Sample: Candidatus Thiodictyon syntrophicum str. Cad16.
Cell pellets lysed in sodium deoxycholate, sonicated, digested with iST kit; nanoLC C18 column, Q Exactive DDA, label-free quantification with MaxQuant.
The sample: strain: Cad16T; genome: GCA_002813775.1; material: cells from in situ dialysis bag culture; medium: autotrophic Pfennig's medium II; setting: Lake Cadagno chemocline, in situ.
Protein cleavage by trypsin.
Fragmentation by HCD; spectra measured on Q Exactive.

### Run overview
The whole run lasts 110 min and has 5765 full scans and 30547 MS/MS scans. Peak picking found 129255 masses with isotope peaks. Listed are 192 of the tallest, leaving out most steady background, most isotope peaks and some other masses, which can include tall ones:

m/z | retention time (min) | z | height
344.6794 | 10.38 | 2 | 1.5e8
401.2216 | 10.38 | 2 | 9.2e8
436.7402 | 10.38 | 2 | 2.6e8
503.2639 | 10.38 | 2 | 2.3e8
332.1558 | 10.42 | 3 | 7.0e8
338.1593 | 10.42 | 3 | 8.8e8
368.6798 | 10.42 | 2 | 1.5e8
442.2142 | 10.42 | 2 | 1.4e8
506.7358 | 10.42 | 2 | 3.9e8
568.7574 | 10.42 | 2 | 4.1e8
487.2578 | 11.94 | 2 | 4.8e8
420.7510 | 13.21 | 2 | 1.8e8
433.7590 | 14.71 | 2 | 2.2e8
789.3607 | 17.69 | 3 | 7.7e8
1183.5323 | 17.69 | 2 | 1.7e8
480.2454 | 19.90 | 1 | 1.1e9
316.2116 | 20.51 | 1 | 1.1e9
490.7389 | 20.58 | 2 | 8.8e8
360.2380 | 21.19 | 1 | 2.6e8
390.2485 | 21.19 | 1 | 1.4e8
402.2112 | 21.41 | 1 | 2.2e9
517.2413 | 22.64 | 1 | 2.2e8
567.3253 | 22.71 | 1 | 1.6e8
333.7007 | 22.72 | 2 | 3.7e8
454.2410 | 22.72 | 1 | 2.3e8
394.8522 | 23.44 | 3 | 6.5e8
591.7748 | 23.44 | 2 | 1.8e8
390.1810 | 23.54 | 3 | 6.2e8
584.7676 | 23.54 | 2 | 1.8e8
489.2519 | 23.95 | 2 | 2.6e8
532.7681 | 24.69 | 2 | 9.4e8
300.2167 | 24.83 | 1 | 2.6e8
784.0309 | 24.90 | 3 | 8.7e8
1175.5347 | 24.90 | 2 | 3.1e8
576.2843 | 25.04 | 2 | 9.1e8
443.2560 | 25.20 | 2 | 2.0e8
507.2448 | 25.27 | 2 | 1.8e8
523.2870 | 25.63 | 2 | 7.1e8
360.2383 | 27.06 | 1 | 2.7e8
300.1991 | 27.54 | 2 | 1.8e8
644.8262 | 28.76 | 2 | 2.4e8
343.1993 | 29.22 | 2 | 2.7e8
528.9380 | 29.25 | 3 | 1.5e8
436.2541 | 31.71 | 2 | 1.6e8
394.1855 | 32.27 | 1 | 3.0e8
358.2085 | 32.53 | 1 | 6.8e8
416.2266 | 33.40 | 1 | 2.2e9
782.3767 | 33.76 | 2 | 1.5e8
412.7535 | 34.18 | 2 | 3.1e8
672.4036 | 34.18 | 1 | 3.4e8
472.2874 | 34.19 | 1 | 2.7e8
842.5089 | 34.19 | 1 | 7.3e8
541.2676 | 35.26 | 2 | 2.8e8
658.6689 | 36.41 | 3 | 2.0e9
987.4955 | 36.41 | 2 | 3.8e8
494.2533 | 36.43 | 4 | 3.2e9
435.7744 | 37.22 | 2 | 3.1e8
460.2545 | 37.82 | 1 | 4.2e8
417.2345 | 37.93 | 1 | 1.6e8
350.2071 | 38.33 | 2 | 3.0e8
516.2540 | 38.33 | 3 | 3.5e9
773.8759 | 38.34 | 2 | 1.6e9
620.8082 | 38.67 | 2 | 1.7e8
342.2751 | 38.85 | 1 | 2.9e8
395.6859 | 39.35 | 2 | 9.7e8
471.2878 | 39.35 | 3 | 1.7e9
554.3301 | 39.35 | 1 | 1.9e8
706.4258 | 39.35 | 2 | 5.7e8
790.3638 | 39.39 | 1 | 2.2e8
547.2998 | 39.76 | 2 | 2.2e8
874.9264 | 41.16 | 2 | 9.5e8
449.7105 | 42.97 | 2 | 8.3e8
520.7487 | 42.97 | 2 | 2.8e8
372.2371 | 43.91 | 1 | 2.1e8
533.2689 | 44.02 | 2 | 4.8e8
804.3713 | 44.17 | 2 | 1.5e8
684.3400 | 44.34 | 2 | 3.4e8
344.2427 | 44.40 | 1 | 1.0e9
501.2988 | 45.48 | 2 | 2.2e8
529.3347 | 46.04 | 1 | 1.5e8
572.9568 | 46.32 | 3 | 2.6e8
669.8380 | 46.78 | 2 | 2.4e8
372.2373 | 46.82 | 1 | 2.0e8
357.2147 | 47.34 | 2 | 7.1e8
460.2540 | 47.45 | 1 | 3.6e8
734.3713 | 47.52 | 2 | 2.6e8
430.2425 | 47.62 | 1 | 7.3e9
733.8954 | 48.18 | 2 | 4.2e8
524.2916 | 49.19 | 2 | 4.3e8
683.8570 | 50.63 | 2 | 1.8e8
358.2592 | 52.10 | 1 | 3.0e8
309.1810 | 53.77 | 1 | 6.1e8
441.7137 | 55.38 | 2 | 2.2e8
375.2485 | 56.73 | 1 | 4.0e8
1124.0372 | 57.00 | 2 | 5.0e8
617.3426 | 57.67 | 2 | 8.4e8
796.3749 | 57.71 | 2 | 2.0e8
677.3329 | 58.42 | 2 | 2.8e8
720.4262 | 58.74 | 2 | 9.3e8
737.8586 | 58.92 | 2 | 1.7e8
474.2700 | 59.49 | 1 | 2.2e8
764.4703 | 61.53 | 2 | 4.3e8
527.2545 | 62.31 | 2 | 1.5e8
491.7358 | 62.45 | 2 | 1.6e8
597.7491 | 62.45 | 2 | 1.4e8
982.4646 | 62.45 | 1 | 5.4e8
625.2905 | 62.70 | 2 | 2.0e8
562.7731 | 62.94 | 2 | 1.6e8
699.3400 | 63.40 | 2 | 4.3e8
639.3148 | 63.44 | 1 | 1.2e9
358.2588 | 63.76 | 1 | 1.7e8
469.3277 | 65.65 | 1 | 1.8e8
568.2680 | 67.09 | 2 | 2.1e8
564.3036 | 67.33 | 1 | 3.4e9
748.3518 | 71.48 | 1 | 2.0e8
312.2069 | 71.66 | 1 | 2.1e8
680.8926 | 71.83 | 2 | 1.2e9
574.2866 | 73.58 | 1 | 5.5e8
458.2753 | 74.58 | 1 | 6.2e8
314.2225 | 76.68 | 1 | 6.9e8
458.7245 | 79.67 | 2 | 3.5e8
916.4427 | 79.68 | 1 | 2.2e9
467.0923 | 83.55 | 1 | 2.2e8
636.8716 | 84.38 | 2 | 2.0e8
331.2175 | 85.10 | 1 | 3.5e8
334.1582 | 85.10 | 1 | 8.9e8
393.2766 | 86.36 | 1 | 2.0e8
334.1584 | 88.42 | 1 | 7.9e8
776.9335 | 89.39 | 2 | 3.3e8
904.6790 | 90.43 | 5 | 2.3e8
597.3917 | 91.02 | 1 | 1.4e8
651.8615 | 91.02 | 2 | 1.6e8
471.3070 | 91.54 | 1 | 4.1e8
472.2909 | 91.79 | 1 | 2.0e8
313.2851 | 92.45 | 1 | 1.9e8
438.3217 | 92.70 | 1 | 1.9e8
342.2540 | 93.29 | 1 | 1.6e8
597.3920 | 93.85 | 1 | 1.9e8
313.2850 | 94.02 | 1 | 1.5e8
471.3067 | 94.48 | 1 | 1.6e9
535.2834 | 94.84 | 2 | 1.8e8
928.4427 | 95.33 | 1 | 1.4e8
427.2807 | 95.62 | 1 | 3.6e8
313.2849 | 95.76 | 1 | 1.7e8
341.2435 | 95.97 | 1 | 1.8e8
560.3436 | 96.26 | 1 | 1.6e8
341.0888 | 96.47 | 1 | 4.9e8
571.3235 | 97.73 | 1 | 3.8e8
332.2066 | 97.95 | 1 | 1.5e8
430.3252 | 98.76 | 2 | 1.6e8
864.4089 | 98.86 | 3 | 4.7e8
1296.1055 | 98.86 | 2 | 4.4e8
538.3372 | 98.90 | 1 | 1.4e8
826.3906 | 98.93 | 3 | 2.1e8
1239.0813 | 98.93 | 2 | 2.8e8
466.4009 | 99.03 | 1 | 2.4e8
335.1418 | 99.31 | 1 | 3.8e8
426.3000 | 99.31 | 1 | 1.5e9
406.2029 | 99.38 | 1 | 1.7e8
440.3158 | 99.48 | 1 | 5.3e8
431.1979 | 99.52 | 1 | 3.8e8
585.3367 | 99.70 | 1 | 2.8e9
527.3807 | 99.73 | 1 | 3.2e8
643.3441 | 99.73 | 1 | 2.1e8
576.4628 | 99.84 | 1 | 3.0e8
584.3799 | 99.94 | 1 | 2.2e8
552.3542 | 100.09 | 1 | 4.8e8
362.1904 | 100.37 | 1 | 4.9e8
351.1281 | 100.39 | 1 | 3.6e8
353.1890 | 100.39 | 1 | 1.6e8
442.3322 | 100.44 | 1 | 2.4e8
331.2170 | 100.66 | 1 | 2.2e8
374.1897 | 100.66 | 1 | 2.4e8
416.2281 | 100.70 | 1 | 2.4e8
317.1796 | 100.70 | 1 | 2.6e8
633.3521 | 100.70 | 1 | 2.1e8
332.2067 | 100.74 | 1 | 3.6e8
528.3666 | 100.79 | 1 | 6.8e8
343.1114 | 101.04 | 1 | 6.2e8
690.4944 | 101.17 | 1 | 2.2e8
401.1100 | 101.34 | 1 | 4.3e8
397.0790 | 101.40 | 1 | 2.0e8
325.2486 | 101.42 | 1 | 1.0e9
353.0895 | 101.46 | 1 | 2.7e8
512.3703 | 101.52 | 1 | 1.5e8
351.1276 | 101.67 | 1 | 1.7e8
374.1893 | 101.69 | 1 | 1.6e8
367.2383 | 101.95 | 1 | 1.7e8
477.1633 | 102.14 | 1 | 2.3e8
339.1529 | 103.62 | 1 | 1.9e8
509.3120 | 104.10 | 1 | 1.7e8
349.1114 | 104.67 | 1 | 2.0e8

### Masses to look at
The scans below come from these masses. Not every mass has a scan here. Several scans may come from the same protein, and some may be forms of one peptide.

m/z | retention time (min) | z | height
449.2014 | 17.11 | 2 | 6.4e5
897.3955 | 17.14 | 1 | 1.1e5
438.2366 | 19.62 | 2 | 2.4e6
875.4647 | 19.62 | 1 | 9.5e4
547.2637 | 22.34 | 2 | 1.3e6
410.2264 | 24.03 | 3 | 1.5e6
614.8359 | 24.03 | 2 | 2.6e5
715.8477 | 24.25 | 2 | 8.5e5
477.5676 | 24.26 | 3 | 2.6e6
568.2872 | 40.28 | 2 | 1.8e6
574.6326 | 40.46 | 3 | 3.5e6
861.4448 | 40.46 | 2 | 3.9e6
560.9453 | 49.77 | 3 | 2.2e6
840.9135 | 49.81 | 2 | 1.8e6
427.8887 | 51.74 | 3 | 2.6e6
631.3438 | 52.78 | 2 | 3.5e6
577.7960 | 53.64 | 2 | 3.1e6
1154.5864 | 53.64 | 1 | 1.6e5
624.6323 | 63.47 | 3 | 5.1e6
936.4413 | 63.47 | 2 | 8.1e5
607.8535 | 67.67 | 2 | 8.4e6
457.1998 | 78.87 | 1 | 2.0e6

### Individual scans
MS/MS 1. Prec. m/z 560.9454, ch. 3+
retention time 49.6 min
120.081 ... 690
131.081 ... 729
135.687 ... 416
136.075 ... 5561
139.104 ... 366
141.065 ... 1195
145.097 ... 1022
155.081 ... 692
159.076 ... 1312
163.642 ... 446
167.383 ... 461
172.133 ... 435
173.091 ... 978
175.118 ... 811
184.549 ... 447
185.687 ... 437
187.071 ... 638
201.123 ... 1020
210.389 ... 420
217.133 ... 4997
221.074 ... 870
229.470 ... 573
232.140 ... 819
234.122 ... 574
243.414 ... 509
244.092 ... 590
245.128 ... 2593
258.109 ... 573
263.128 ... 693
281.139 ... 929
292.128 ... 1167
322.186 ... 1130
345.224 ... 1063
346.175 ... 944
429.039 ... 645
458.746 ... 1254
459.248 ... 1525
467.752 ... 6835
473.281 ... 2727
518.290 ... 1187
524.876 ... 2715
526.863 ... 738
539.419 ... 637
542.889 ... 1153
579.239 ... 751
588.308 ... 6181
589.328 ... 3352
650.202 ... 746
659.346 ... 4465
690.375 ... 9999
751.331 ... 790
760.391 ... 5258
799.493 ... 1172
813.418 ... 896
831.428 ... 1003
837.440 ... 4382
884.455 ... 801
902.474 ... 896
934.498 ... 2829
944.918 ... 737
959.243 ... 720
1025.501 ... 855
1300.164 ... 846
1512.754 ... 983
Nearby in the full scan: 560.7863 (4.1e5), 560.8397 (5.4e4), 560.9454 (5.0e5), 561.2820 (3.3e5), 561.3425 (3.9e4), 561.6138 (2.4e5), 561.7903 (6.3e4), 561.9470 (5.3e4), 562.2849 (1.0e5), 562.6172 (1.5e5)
Matched peaks:
175.12,y1
232.14,y2
345.22,y3
473.28,y4
588.31,y5
659.35,y6
760.39,y7
831.43,y8
902.47,y9
159.08,b2
579.24,b5
813.42,y8-H2O
884.46,y9-H2O
141.07,b2-H2O
131.08,a2
136.08,Y immonium
Likeliest peptide: GTYQEVTAATADQIGR
Confidence: 99%
Runners-up: none
Source protein: Cell surface protein (THSYN_22190, A0A2K8UIC0, Candidatus Thiodictyon)

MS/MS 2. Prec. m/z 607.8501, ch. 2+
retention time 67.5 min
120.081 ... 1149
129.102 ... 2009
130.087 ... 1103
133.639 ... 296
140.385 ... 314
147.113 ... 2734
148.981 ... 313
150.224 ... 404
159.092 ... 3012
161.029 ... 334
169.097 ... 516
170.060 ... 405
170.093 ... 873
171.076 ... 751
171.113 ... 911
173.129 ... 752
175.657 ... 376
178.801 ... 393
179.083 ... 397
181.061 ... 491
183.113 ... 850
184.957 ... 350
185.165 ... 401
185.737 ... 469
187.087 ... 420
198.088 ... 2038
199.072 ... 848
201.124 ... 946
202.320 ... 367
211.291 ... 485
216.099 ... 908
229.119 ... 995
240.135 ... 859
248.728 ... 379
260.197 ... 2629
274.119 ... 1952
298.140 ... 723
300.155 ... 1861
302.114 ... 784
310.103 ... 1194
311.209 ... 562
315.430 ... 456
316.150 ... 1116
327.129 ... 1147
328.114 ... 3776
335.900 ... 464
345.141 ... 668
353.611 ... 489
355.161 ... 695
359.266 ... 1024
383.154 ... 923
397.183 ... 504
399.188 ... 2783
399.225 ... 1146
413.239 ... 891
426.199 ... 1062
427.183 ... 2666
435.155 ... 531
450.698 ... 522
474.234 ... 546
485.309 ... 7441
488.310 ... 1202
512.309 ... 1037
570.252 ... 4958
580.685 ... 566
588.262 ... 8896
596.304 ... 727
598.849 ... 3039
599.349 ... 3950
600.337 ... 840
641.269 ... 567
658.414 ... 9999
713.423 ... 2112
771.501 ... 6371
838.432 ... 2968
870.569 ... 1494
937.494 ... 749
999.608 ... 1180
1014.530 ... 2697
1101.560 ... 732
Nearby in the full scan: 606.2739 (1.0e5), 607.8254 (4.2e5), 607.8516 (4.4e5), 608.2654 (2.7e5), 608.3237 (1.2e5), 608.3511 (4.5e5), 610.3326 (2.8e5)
Matched peaks:
147.11,y1
260.20,y2
359.27,y3
488.31,y4
658.41,y6
771.50,y7
870.57,y8
999.61,y9
216.10,b2
345.14,b3
129.10,y1-H2O
130.09,y1-NH3
198.09,b2-H2O
199.07,b2-NH3
327.13,b3-H2O
328.11,b3-NH3
426.20,b4-H2O
427.18,b4-NH3
596.30,b6-H2O
838.43,b8-H2O
937.49,b9-H2O
598.85,parent-H2O²⁺
171.11,internal-LG
201.12,internal-EV-CO
229.12,internal-EV
298.14,internal-SEV-H2O
300.16,internal-GLE
316.15,internal-SEV
399.23,internal-EVLG
413.24,internal-LGLE
599.35,parent-H2O²⁺+i
Likeliest peptide: QSEVLGLEVLK
Confidence: 90%
Runners-up: none
Source protein: Cell surface protein (THSYN_22190, A0A2K8UIC0, Candidatus Thiodictyon)

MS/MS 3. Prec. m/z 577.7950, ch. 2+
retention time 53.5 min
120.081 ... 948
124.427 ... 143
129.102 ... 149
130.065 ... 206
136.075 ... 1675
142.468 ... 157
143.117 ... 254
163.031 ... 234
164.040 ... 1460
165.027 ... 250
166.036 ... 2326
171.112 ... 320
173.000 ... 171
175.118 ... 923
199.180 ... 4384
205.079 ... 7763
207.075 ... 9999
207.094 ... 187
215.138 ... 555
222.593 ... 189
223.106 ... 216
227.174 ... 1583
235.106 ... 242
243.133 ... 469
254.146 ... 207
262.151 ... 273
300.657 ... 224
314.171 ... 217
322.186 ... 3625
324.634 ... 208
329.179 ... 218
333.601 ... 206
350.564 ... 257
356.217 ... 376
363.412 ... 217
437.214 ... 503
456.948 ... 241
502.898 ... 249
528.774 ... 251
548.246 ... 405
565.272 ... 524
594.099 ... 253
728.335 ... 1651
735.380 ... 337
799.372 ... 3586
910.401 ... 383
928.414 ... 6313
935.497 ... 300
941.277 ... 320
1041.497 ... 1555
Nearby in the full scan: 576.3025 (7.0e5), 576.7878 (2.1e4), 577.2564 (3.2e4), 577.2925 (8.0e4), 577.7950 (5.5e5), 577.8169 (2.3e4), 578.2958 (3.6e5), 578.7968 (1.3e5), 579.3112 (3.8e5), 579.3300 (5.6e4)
Matched peaks:
175.12,y1
322.19,y2
437.21,y3
565.27,y4
728.34,y5
799.37,y6
928.41,y7
1041.50,y8
227.17,b2
356.22,b3
548.25,y4-NH3
910.40,y7-H2O
199.18,a2
215.14,internal-LE-CO
235.11,internal-AY
243.13,internal-LE
314.17,internal-LEA
120.08,F immonium
136.08,Y immonium
Likeliest peptide: ILEAYQDFR
Confidence: 99%
Runners-up: none
Source protein: Cell surface protein (THSYN_22190, A0A2K8UIC0, Candidatus Thiodictyon)

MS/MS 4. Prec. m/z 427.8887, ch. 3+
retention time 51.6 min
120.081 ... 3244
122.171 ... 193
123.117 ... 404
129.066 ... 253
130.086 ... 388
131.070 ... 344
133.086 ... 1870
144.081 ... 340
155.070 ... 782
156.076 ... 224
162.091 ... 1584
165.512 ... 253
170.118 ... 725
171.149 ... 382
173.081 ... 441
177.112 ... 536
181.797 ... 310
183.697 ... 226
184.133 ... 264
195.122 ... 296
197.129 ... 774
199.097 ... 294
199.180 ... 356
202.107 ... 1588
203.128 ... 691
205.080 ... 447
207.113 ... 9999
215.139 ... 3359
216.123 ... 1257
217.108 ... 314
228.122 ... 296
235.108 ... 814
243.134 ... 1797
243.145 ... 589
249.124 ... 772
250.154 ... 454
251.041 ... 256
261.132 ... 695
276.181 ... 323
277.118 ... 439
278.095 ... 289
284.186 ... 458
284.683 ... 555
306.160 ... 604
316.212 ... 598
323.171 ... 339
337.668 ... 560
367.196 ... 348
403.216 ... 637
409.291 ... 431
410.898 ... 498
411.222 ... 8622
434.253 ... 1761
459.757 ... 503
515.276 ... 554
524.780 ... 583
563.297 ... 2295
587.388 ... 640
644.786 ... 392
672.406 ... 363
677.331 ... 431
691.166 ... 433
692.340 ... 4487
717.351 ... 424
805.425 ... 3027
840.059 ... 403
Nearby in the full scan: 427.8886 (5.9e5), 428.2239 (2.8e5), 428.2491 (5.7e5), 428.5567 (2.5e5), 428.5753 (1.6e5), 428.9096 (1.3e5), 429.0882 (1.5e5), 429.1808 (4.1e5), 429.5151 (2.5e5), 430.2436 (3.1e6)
Matched peaks:
434.25,y3
563.30,y4
692.34,y5
805.43,y6
403.22,y6²⁺
459.76,y7²⁺
235.11,b2
130.09,y1-NH3
337.67,y5-H2O²⁺
515.28,y8-H2O²⁺
207.11,a2
215.14,internal-EI-CO
243.13,internal-EI
249.12,internal-FE-CO
277.12,internal-FE
120.08,F immonium
Likeliest peptide: SFEIIEEMRK
Confidence: 99%
Runners-up: none
Source protein: Cell surface protein (THSYN_22190, A0A2K8UIC0, Candidatus Thiodictyon)

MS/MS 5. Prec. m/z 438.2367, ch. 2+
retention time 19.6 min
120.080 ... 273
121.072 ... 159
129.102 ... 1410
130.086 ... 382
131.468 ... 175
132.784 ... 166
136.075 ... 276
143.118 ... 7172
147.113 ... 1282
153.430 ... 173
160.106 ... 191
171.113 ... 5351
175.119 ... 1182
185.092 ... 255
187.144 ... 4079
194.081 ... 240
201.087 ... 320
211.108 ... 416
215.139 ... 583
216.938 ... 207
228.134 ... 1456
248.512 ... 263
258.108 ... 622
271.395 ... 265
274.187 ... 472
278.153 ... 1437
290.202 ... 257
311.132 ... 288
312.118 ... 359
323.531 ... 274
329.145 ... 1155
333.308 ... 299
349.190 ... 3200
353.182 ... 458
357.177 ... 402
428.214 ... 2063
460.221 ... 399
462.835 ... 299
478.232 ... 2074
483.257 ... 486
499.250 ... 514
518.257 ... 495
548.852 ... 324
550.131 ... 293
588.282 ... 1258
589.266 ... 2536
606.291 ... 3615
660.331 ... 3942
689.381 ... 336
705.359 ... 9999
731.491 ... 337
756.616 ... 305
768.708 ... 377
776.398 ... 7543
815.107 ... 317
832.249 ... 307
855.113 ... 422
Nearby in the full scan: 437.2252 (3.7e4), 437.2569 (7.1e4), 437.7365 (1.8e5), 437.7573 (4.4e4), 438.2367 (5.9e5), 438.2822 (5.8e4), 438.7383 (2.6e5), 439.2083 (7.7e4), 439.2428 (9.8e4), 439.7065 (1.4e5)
Matched peaks:
147.11,y1
278.15,y2
349.19,y3
478.23,y4
606.29,y5
705.36,y6
353.18,y6²⁺
776.40,y7
171.11,b2
129.10,y1-H2O
130.09,y1-NH3
460.22,y4-H2O
588.28,y5-H2O
589.27,y5-NH3
143.12,a2
201.09,internal-EA
228.13,internal-VQ
258.11,internal-QE
311.13,internal-QEA-H2O
329.15,internal-QEA
357.18,internal-VQE
428.21,internal-AVQE
Likeliest peptide: VAVQEAMK
Confidence: 99%
Runners-up: none
Source protein: Cell surface protein (THSYN_22190, A0A2K8UIC0, Candidatus Thiodictyon)

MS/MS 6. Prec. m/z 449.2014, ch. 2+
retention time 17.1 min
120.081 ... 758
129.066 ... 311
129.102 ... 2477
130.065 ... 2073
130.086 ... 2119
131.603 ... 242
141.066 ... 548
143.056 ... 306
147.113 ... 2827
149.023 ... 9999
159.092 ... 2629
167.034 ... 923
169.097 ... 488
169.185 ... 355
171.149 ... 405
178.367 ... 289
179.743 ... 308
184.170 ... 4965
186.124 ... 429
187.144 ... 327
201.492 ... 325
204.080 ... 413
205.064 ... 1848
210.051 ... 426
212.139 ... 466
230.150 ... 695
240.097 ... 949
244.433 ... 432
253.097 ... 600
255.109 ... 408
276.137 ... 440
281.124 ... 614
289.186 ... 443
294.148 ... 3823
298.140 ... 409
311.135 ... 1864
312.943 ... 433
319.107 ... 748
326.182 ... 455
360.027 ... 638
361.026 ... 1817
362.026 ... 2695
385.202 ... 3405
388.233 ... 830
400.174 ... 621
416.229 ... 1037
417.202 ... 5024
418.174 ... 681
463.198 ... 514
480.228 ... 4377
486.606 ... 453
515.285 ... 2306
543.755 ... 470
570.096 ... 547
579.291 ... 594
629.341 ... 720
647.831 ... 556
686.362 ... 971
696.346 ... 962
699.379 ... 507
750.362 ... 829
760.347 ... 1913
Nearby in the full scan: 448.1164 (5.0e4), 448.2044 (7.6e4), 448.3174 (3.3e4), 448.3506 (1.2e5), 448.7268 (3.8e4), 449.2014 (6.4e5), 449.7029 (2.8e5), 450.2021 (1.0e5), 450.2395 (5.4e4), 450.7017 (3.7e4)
Matched peaks:
147.11,y1
294.15,y2
480.23,y3
579.29,y4
750.36,y6
205.06,b2
319.11,b3
418.17,b4
129.10,y1-H2O
130.09,y1-NH3
230.15,y2-CH4SO
276.14,y2-H2O
416.23,y3-CH4SO
463.20,y3-NH3
629.34,y5-CH4SO
686.36,y6-CH4SO
141.07,b2-CH4SO
255.11,b3-CH4SO
417.20,parent-CH4SO²⁺
159.09,W immonium
Likeliest peptide: M[+15.9949]GNVWM[+15.9949]K
Confidence: 99%
Runners-up: none
Source protein: Cell surface protein (THSYN_22190, A0A2K8UIC0, Candidatus Thiodictyon)

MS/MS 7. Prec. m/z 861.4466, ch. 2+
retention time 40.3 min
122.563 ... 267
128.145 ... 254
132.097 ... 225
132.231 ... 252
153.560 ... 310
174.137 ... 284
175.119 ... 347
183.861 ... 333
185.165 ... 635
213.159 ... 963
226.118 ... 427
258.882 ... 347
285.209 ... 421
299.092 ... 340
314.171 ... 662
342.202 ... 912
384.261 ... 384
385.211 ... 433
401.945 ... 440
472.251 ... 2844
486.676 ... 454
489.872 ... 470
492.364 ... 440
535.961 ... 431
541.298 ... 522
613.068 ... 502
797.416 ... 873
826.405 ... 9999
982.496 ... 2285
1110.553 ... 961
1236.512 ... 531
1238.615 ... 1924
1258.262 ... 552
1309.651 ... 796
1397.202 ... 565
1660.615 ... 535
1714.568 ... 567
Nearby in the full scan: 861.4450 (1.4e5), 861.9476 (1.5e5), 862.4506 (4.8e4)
Matched peaks:
175.12,y1
472.25,y4
826.41,y7
982.50,y9
1110.55,y10
1238.62,y12
1309.65,y13
213.16,b2
342.20,b3
541.30,b6
797.42,b9
185.17,a2
226.12,internal-PQ
314.17,internal-LEA
385.21,internal-LEAA
Likeliest peptide: VLEAAGAQGVPQEPAER
Confidence: 99%
Runners-up: none
Source protein: Cell surface protein (THSYN_22190, A0A2K8UIC0, Candidatus Thiodictyon)

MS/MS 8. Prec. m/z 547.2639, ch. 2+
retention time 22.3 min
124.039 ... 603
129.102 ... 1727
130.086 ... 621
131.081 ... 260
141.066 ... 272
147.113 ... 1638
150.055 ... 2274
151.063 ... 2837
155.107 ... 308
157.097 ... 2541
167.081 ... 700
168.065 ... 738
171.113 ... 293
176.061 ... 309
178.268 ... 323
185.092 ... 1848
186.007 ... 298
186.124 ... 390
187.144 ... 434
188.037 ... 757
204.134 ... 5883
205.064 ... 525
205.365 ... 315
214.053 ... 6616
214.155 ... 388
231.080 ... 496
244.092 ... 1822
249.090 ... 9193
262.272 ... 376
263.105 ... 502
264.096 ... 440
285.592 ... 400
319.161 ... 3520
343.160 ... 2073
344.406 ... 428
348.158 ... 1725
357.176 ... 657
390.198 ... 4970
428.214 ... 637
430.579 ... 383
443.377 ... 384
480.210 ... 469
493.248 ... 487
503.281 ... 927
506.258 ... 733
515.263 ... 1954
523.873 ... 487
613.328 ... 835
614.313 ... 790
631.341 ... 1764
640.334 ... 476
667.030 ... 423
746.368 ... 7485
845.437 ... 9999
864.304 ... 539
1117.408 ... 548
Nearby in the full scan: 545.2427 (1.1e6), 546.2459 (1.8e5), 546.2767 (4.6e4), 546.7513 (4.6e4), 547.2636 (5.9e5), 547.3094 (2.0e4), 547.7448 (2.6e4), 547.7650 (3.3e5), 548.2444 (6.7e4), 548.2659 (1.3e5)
Matched peaks:
147.11,y1
204.13,y2
319.16,y3
390.20,y4
503.28,y5
631.34,y6
746.37,y7
845.44,y8
249.09,b2
348.16,b3
129.10,y1-H2O
130.09,y1-NH3
186.12,y2-H2O
613.33,y6-H2O
614.31,y6-NH3
185.09,b2-CH4SO
231.08,b2-H2O
640.33,b6-CH4SO
515.26,parent-CH4SO²⁺
244.09,internal-DQ
343.16,internal-VDQ
357.18,internal-DQI
428.21,internal-DQIA
Likeliest peptide: TM[+15.9949]VDQIADGK
Confidence: 99%
Runners-up: none
Source protein: Cell surface protein (THSYN_22190, A0A2K8UIC0, Candidatus Thiodictyon)

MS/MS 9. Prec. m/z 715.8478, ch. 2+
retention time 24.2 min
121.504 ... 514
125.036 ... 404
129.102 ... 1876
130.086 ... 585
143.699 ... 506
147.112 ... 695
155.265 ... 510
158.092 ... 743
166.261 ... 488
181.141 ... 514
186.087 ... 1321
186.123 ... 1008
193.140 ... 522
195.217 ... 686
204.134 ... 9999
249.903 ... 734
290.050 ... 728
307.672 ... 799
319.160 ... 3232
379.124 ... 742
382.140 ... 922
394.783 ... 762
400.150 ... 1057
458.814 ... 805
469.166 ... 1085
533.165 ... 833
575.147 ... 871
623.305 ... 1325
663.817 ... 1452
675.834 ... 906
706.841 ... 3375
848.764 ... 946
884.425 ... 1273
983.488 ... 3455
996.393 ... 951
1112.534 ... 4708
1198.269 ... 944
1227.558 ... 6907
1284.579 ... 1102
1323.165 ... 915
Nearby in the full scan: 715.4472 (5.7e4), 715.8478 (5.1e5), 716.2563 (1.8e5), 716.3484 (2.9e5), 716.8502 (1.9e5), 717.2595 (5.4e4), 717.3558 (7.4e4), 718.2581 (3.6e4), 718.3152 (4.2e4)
Matched peaks:
147.11,y1
204.13,y2
319.16,y3
623.31,y11²⁺
186.09,b2
884.43,b8
983.49,b9
1112.53,b10
1227.56,b11
1284.58,b12
129.10,y1-H2O
130.09,y1-NH3
186.12,y2-H2O
158.09,a2
706.84,parent-H2O²⁺
Likeliest peptide: NANEIRDAVEDGK
Confidence: 99%
Runners-up: none
Source protein: Cell surface protein (THSYN_22190, A0A2K8UIC0, Candidatus Thiodictyon)

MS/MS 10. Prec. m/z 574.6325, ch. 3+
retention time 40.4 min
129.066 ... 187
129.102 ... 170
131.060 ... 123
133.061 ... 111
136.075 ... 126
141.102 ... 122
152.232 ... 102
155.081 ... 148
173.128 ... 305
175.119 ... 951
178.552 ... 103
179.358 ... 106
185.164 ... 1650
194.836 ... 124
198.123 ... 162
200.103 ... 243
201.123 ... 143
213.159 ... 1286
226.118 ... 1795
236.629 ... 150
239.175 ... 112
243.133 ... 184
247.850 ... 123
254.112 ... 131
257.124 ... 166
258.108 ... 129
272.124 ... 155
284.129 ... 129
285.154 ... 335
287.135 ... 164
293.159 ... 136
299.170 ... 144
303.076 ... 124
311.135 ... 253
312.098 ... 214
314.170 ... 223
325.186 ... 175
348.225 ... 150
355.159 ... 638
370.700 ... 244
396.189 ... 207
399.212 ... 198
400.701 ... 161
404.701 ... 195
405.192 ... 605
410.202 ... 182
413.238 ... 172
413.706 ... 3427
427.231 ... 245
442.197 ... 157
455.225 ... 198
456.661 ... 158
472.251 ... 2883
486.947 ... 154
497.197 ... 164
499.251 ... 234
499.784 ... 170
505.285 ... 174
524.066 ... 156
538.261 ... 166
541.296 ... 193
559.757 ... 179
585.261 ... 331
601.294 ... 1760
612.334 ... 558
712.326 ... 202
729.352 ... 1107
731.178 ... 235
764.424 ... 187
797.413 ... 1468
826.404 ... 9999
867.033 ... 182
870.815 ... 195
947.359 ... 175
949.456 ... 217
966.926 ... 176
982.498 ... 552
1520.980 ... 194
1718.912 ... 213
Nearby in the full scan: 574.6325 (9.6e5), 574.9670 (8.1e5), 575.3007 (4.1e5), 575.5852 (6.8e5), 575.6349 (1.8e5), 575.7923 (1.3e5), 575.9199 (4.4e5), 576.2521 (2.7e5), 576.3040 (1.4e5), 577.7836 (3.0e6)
The same neutral mass as scan 7, at another charge and at about the same time. Shared peaks include that scan's b2, b6, b9, y1, y4, y7 and y9.
Matched peaks:
175.12,y1
472.25,y4
236.63,y4²⁺
601.29,y5
729.35,y6
826.40,y7
413.71,y7²⁺
982.50,y9
213.16,b2
413.24,b4
541.30,b6
612.33,b7
797.41,b9
287.14,y2-NH3
455.23,y4-NH3
712.33,y6-NH3
404.70,y7-H2O²⁺
405.19,y7-NH3²⁺
185.16,a2
129.07,internal-AG
198.12,internal-PQ-CO
200.10,internal-AQ
226.12,internal-PQ
243.13,internal-LE
254.11,internal-EAA-H2O
257.12,internal-GAQ
258.11,internal-QE
272.12,internal-EAA
285.15,internal-QGV
314.17,internal-LEA
325.19,internal-VPQ
355.16,internal-PQE
Likeliest peptide: VLEAAGAQGVPQEPAER
Confidence: 99%
Runners-up: none
Source protein: Cell surface protein (THSYN_22190, A0A2K8UIC0, Candidatus Thiodictyon)

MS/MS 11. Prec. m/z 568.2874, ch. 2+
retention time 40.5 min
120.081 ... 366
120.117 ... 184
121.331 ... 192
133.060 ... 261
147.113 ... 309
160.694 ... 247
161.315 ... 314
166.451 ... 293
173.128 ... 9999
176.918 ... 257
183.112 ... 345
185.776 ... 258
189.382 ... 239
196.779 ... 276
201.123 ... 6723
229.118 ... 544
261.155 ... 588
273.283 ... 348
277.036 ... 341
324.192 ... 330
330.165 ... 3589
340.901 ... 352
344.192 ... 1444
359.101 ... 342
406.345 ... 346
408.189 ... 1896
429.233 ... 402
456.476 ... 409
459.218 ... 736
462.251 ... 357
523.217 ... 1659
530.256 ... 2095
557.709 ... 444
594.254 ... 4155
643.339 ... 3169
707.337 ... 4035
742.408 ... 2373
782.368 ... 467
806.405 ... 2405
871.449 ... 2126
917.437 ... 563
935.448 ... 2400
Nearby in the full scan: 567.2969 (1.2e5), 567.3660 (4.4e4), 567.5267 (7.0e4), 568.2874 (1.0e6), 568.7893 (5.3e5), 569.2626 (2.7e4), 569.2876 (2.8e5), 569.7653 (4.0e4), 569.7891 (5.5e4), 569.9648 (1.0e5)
Matched peaks:
147.11,y1
261.16,y3
408.19,y4
523.22,y5
594.25,y6
707.34,y7
806.41,y8
935.45,y9
201.12,b2
330.17,b3
429.23,b4
344.19,y4-CH4SO
530.26,y6-CH4SO
643.34,y7-CH4SO
742.41,y8-CH4SO
871.45,y9-CH4SO
917.44,y9-H2O
459.22,y9-H2O²⁺
183.11,b2-H2O
173.13,a2
229.12,internal-EV
Likeliest peptide: SLEVLADM[+15.9949]GGK
Confidence: 99%
Runners-up: none
Source protein: Cell surface protein (THSYN_22190, A0A2K8UIC0, Candidatus Thiodictyon)

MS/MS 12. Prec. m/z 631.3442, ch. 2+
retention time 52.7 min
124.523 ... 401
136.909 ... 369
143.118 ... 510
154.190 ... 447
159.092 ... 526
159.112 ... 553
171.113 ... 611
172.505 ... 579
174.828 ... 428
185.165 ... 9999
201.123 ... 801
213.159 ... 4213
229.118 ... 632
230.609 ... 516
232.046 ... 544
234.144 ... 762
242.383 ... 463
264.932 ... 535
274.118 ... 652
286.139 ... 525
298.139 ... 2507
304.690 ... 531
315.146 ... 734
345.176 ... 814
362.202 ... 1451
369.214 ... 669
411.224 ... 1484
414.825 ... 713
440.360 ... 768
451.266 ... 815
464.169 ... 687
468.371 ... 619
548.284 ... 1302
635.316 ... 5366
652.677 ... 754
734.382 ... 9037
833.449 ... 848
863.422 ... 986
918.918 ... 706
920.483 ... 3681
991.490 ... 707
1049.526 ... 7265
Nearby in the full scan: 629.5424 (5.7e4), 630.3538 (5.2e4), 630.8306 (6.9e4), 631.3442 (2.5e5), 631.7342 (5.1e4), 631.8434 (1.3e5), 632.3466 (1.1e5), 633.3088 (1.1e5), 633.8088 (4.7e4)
Matched peaks:
234.14,y2
362.20,y3
548.28,y4
635.32,y5
734.38,y6
833.45,y7
920.48,y8
1049.53,y9
213.16,b2
345.18,y3-NH3
411.22,b4-H2O
185.17,a2
201.12,internal-VE-CO
229.12,internal-VE
274.12,internal-SW
315.15,internal-WQ
159.09,W immonium
Likeliest peptide: LVESVVSWQSK
Confidence: 99%
Runners-up: none
Source protein: Cell surface protein (THSYN_22190, A0A2K8UIC0, Candidatus Thiodictyon)

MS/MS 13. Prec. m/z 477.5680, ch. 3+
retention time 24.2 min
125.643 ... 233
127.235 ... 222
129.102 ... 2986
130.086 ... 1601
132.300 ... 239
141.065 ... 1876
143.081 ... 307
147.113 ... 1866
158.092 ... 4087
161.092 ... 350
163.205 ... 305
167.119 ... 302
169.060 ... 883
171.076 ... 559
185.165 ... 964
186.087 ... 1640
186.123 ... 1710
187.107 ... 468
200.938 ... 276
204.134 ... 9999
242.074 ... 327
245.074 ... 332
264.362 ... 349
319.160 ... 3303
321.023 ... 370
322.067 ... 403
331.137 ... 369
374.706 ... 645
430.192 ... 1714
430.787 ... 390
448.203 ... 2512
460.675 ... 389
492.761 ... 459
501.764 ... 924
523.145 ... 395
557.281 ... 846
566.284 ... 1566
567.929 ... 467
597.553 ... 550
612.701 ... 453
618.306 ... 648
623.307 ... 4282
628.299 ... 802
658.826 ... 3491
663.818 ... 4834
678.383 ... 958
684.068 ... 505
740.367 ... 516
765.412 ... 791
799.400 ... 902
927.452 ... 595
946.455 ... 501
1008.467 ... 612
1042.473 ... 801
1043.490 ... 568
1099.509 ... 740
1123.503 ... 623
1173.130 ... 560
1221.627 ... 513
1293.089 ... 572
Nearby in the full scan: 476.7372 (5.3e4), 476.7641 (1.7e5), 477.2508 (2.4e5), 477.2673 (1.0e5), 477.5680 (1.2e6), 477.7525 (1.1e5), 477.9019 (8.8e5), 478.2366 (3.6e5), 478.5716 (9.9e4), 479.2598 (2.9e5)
The same neutral mass as scan 9, at another charge and at about the same time. The peaks in common include that scan's b2, y1, y2, y3 and y11²⁺.
Matched peaks:
147.11,y1
204.13,y2
319.16,y3
448.20,y4
618.31,y6
501.76,y9²⁺
566.28,y10²⁺
623.31,y11²⁺
658.83,y12²⁺
186.09,b2
129.10,y1-H2O
130.09,y1-NH3
186.12,y2-H2O
187.11,y2-NH3
430.19,y4-H2O
492.76,y9-H2O²⁺
557.28,y10-H2O²⁺
169.06,b2-NH3
158.09,a2
245.07,internal-ED
Likeliest peptide: NANEIRDAVEDGK
Confidence: 99%
Runners-up: none
Source protein: Cell surface protein (THSYN_22190, A0A2K8UIC0, Candidatus Thiodictyon)

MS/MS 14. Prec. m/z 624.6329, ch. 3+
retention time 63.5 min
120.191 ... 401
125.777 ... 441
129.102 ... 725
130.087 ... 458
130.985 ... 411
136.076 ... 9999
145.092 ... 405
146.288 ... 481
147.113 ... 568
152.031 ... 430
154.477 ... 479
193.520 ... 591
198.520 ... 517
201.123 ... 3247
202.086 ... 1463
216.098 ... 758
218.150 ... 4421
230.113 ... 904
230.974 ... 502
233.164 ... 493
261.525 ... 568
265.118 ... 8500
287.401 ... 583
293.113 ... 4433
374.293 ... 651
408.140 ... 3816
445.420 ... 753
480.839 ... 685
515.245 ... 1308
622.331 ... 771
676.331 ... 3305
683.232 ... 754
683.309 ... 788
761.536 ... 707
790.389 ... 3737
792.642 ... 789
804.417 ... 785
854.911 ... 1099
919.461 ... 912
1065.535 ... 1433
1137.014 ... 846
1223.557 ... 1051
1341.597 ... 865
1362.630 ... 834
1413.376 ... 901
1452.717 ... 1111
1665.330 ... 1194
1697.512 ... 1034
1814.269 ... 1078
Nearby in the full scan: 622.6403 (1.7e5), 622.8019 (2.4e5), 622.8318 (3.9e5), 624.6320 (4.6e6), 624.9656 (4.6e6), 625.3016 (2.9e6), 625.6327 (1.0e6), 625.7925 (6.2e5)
Matched peaks:
147.11,y1
218.15,y2
804.42,y7
1065.54,y9
676.33,y12²⁺
790.39,y14²⁺
854.91,y15²⁺
293.11,b2
408.14,b3
129.10,y1-H2O
130.09,y1-NH3
201.12,y2-NH3
265.12,a2
216.10,internal-TN
136.08,Y immonium
Likeliest peptide: YEDITNAFNSIRDDAK
Confidence: 99%
Runners-up: none
Source protein: Cell surface protein (THSYN_22190, A0A2K8UIC0, Candidatus Thiodictyon)

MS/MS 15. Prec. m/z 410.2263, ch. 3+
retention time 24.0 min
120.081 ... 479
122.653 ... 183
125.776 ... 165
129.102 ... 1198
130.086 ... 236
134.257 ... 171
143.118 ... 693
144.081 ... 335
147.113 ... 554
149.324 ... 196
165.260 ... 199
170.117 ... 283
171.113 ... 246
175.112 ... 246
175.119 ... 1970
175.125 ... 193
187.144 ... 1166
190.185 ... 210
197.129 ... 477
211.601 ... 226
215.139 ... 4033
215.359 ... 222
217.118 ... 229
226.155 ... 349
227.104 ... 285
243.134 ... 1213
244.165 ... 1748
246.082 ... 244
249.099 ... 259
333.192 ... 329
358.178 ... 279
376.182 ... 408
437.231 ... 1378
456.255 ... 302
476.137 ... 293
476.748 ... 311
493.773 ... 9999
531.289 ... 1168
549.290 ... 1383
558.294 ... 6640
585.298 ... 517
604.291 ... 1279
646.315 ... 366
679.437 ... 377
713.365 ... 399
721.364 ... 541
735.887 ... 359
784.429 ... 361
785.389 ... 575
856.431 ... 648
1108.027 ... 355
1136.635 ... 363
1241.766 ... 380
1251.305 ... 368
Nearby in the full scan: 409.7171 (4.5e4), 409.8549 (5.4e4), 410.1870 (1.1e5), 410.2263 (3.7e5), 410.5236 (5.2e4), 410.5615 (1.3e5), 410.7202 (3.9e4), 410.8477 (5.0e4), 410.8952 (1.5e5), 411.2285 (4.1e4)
Matched peaks:
175.12,y1
531.29,y4
646.32,y5
437.23,y7²⁺
493.77,y8²⁺
558.29,y9²⁺
243.13,b2
785.39,y6-NH3
856.43,y7-NH3
549.29,y9-H2O²⁺
215.14,a2
456.26,internal-LARD
Likeliest peptide: LELARDEQVR
Confidence: 99%
Runners-up: none
Source protein: Cell surface protein (THSYN_22190, A0A2K8UIC0, Candidatus Thiodictyon)

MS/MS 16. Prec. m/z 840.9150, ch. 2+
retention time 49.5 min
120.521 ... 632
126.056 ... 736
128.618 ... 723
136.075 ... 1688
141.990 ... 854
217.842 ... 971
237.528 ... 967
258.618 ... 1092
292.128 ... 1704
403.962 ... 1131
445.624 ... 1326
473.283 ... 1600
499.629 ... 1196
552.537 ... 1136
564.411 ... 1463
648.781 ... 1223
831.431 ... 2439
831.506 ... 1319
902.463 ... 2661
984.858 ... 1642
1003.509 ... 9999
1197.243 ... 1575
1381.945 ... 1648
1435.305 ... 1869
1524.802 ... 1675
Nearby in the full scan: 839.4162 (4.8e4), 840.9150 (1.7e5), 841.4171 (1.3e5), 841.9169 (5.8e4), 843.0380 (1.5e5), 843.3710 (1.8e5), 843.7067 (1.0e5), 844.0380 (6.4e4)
The same neutral mass as scan 1, at another charge and at about the same time. Shared peaks include that scan's y4, y8 and y9.
Matched peaks:
473.28,y4
831.43,y8
902.46,y9
1003.51,y10
292.13,internal-YQ
136.08,Y immonium
Likeliest peptide: GTYQEVTAATADQIGR
Confidence: 90%
Runners-up: none
Source protein: Cell surface protein (THSYN_22190, A0A2K8UIC0, Candidatus Thiodictyon)

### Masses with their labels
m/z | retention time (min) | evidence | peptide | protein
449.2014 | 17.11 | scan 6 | M[+15.9949]GNVWM[+15.9949]K | Cell surface protein (A0A2K8UIC0)
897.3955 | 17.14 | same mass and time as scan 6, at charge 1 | M[+15.9949]GNVWM[+15.9949]K | Cell surface protein (A0A2K8UIC0)
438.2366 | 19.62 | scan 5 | VAVQEAMK | Cell surface protein (A0A2K8UIC0)
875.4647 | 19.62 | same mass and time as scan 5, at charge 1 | VAVQEAMK | Cell surface protein (A0A2K8UIC0)
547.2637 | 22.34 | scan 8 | TM[+15.9949]VDQIADGK | Cell surface protein (A0A2K8UIC0)
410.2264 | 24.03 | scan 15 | LELARDEQVR | Cell surface protein (A0A2K8UIC0)
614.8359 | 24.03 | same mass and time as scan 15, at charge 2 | LELARDEQVR | Cell surface protein (A0A2K8UIC0)
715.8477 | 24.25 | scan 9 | NANEIRDAVEDGK | Cell surface protein (A0A2K8UIC0)
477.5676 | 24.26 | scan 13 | NANEIRDAVEDGK | Cell surface protein (A0A2K8UIC0)
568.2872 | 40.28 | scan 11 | SLEVLADM[+15.9949]GGK | Cell surface protein (A0A2K8UIC0)
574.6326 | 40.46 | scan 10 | VLEAAGAQGVPQEPAER | Cell surface protein (A0A2K8UIC0)
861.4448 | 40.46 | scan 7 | VLEAAGAQGVPQEPAER | Cell surface protein (A0A2K8UIC0)
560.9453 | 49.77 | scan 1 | GTYQEVTAATADQIGR | Cell surface protein (A0A2K8UIC0)
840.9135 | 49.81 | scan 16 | GTYQEVTAATADQIGR | Cell surface protein (A0A2K8UIC0)
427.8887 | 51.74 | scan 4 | SFEIIEEMRK | Cell surface protein (A0A2K8UIC0)
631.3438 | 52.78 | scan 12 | LVESVVSWQSK | Cell surface protein (A0A2K8UIC0)
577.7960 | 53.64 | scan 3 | ILEAYQDFR | Cell surface protein (A0A2K8UIC0)
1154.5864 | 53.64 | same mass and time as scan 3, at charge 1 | ILEAYQDFR | Cell surface protein (A0A2K8UIC0)
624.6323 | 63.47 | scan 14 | YEDITNAFNSIRDDAK | Cell surface protein (A0A2K8UIC0)
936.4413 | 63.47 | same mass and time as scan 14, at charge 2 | YEDITNAFNSIRDDAK | Cell surface protein (A0A2K8UIC0)
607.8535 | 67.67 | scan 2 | QSEVLGLEVLK | Cell surface protein (A0A2K8UIC0)
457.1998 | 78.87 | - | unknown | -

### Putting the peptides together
- Scans 1, 2, 3, 4, 5, 6, 7, 8, 9, 10, 11, 12, 13, 14, 15 and 16: 13 peptides of Cell surface protein (THSYN_22190, A0A2K8UIC0, Candidatus Thiodictyon). These scans cover residues 73-98, 105-111, 126-141, 145-153, 158-168, 179-203, 206-215, 303-313, 335-355 and 360-372 of its 391 residues.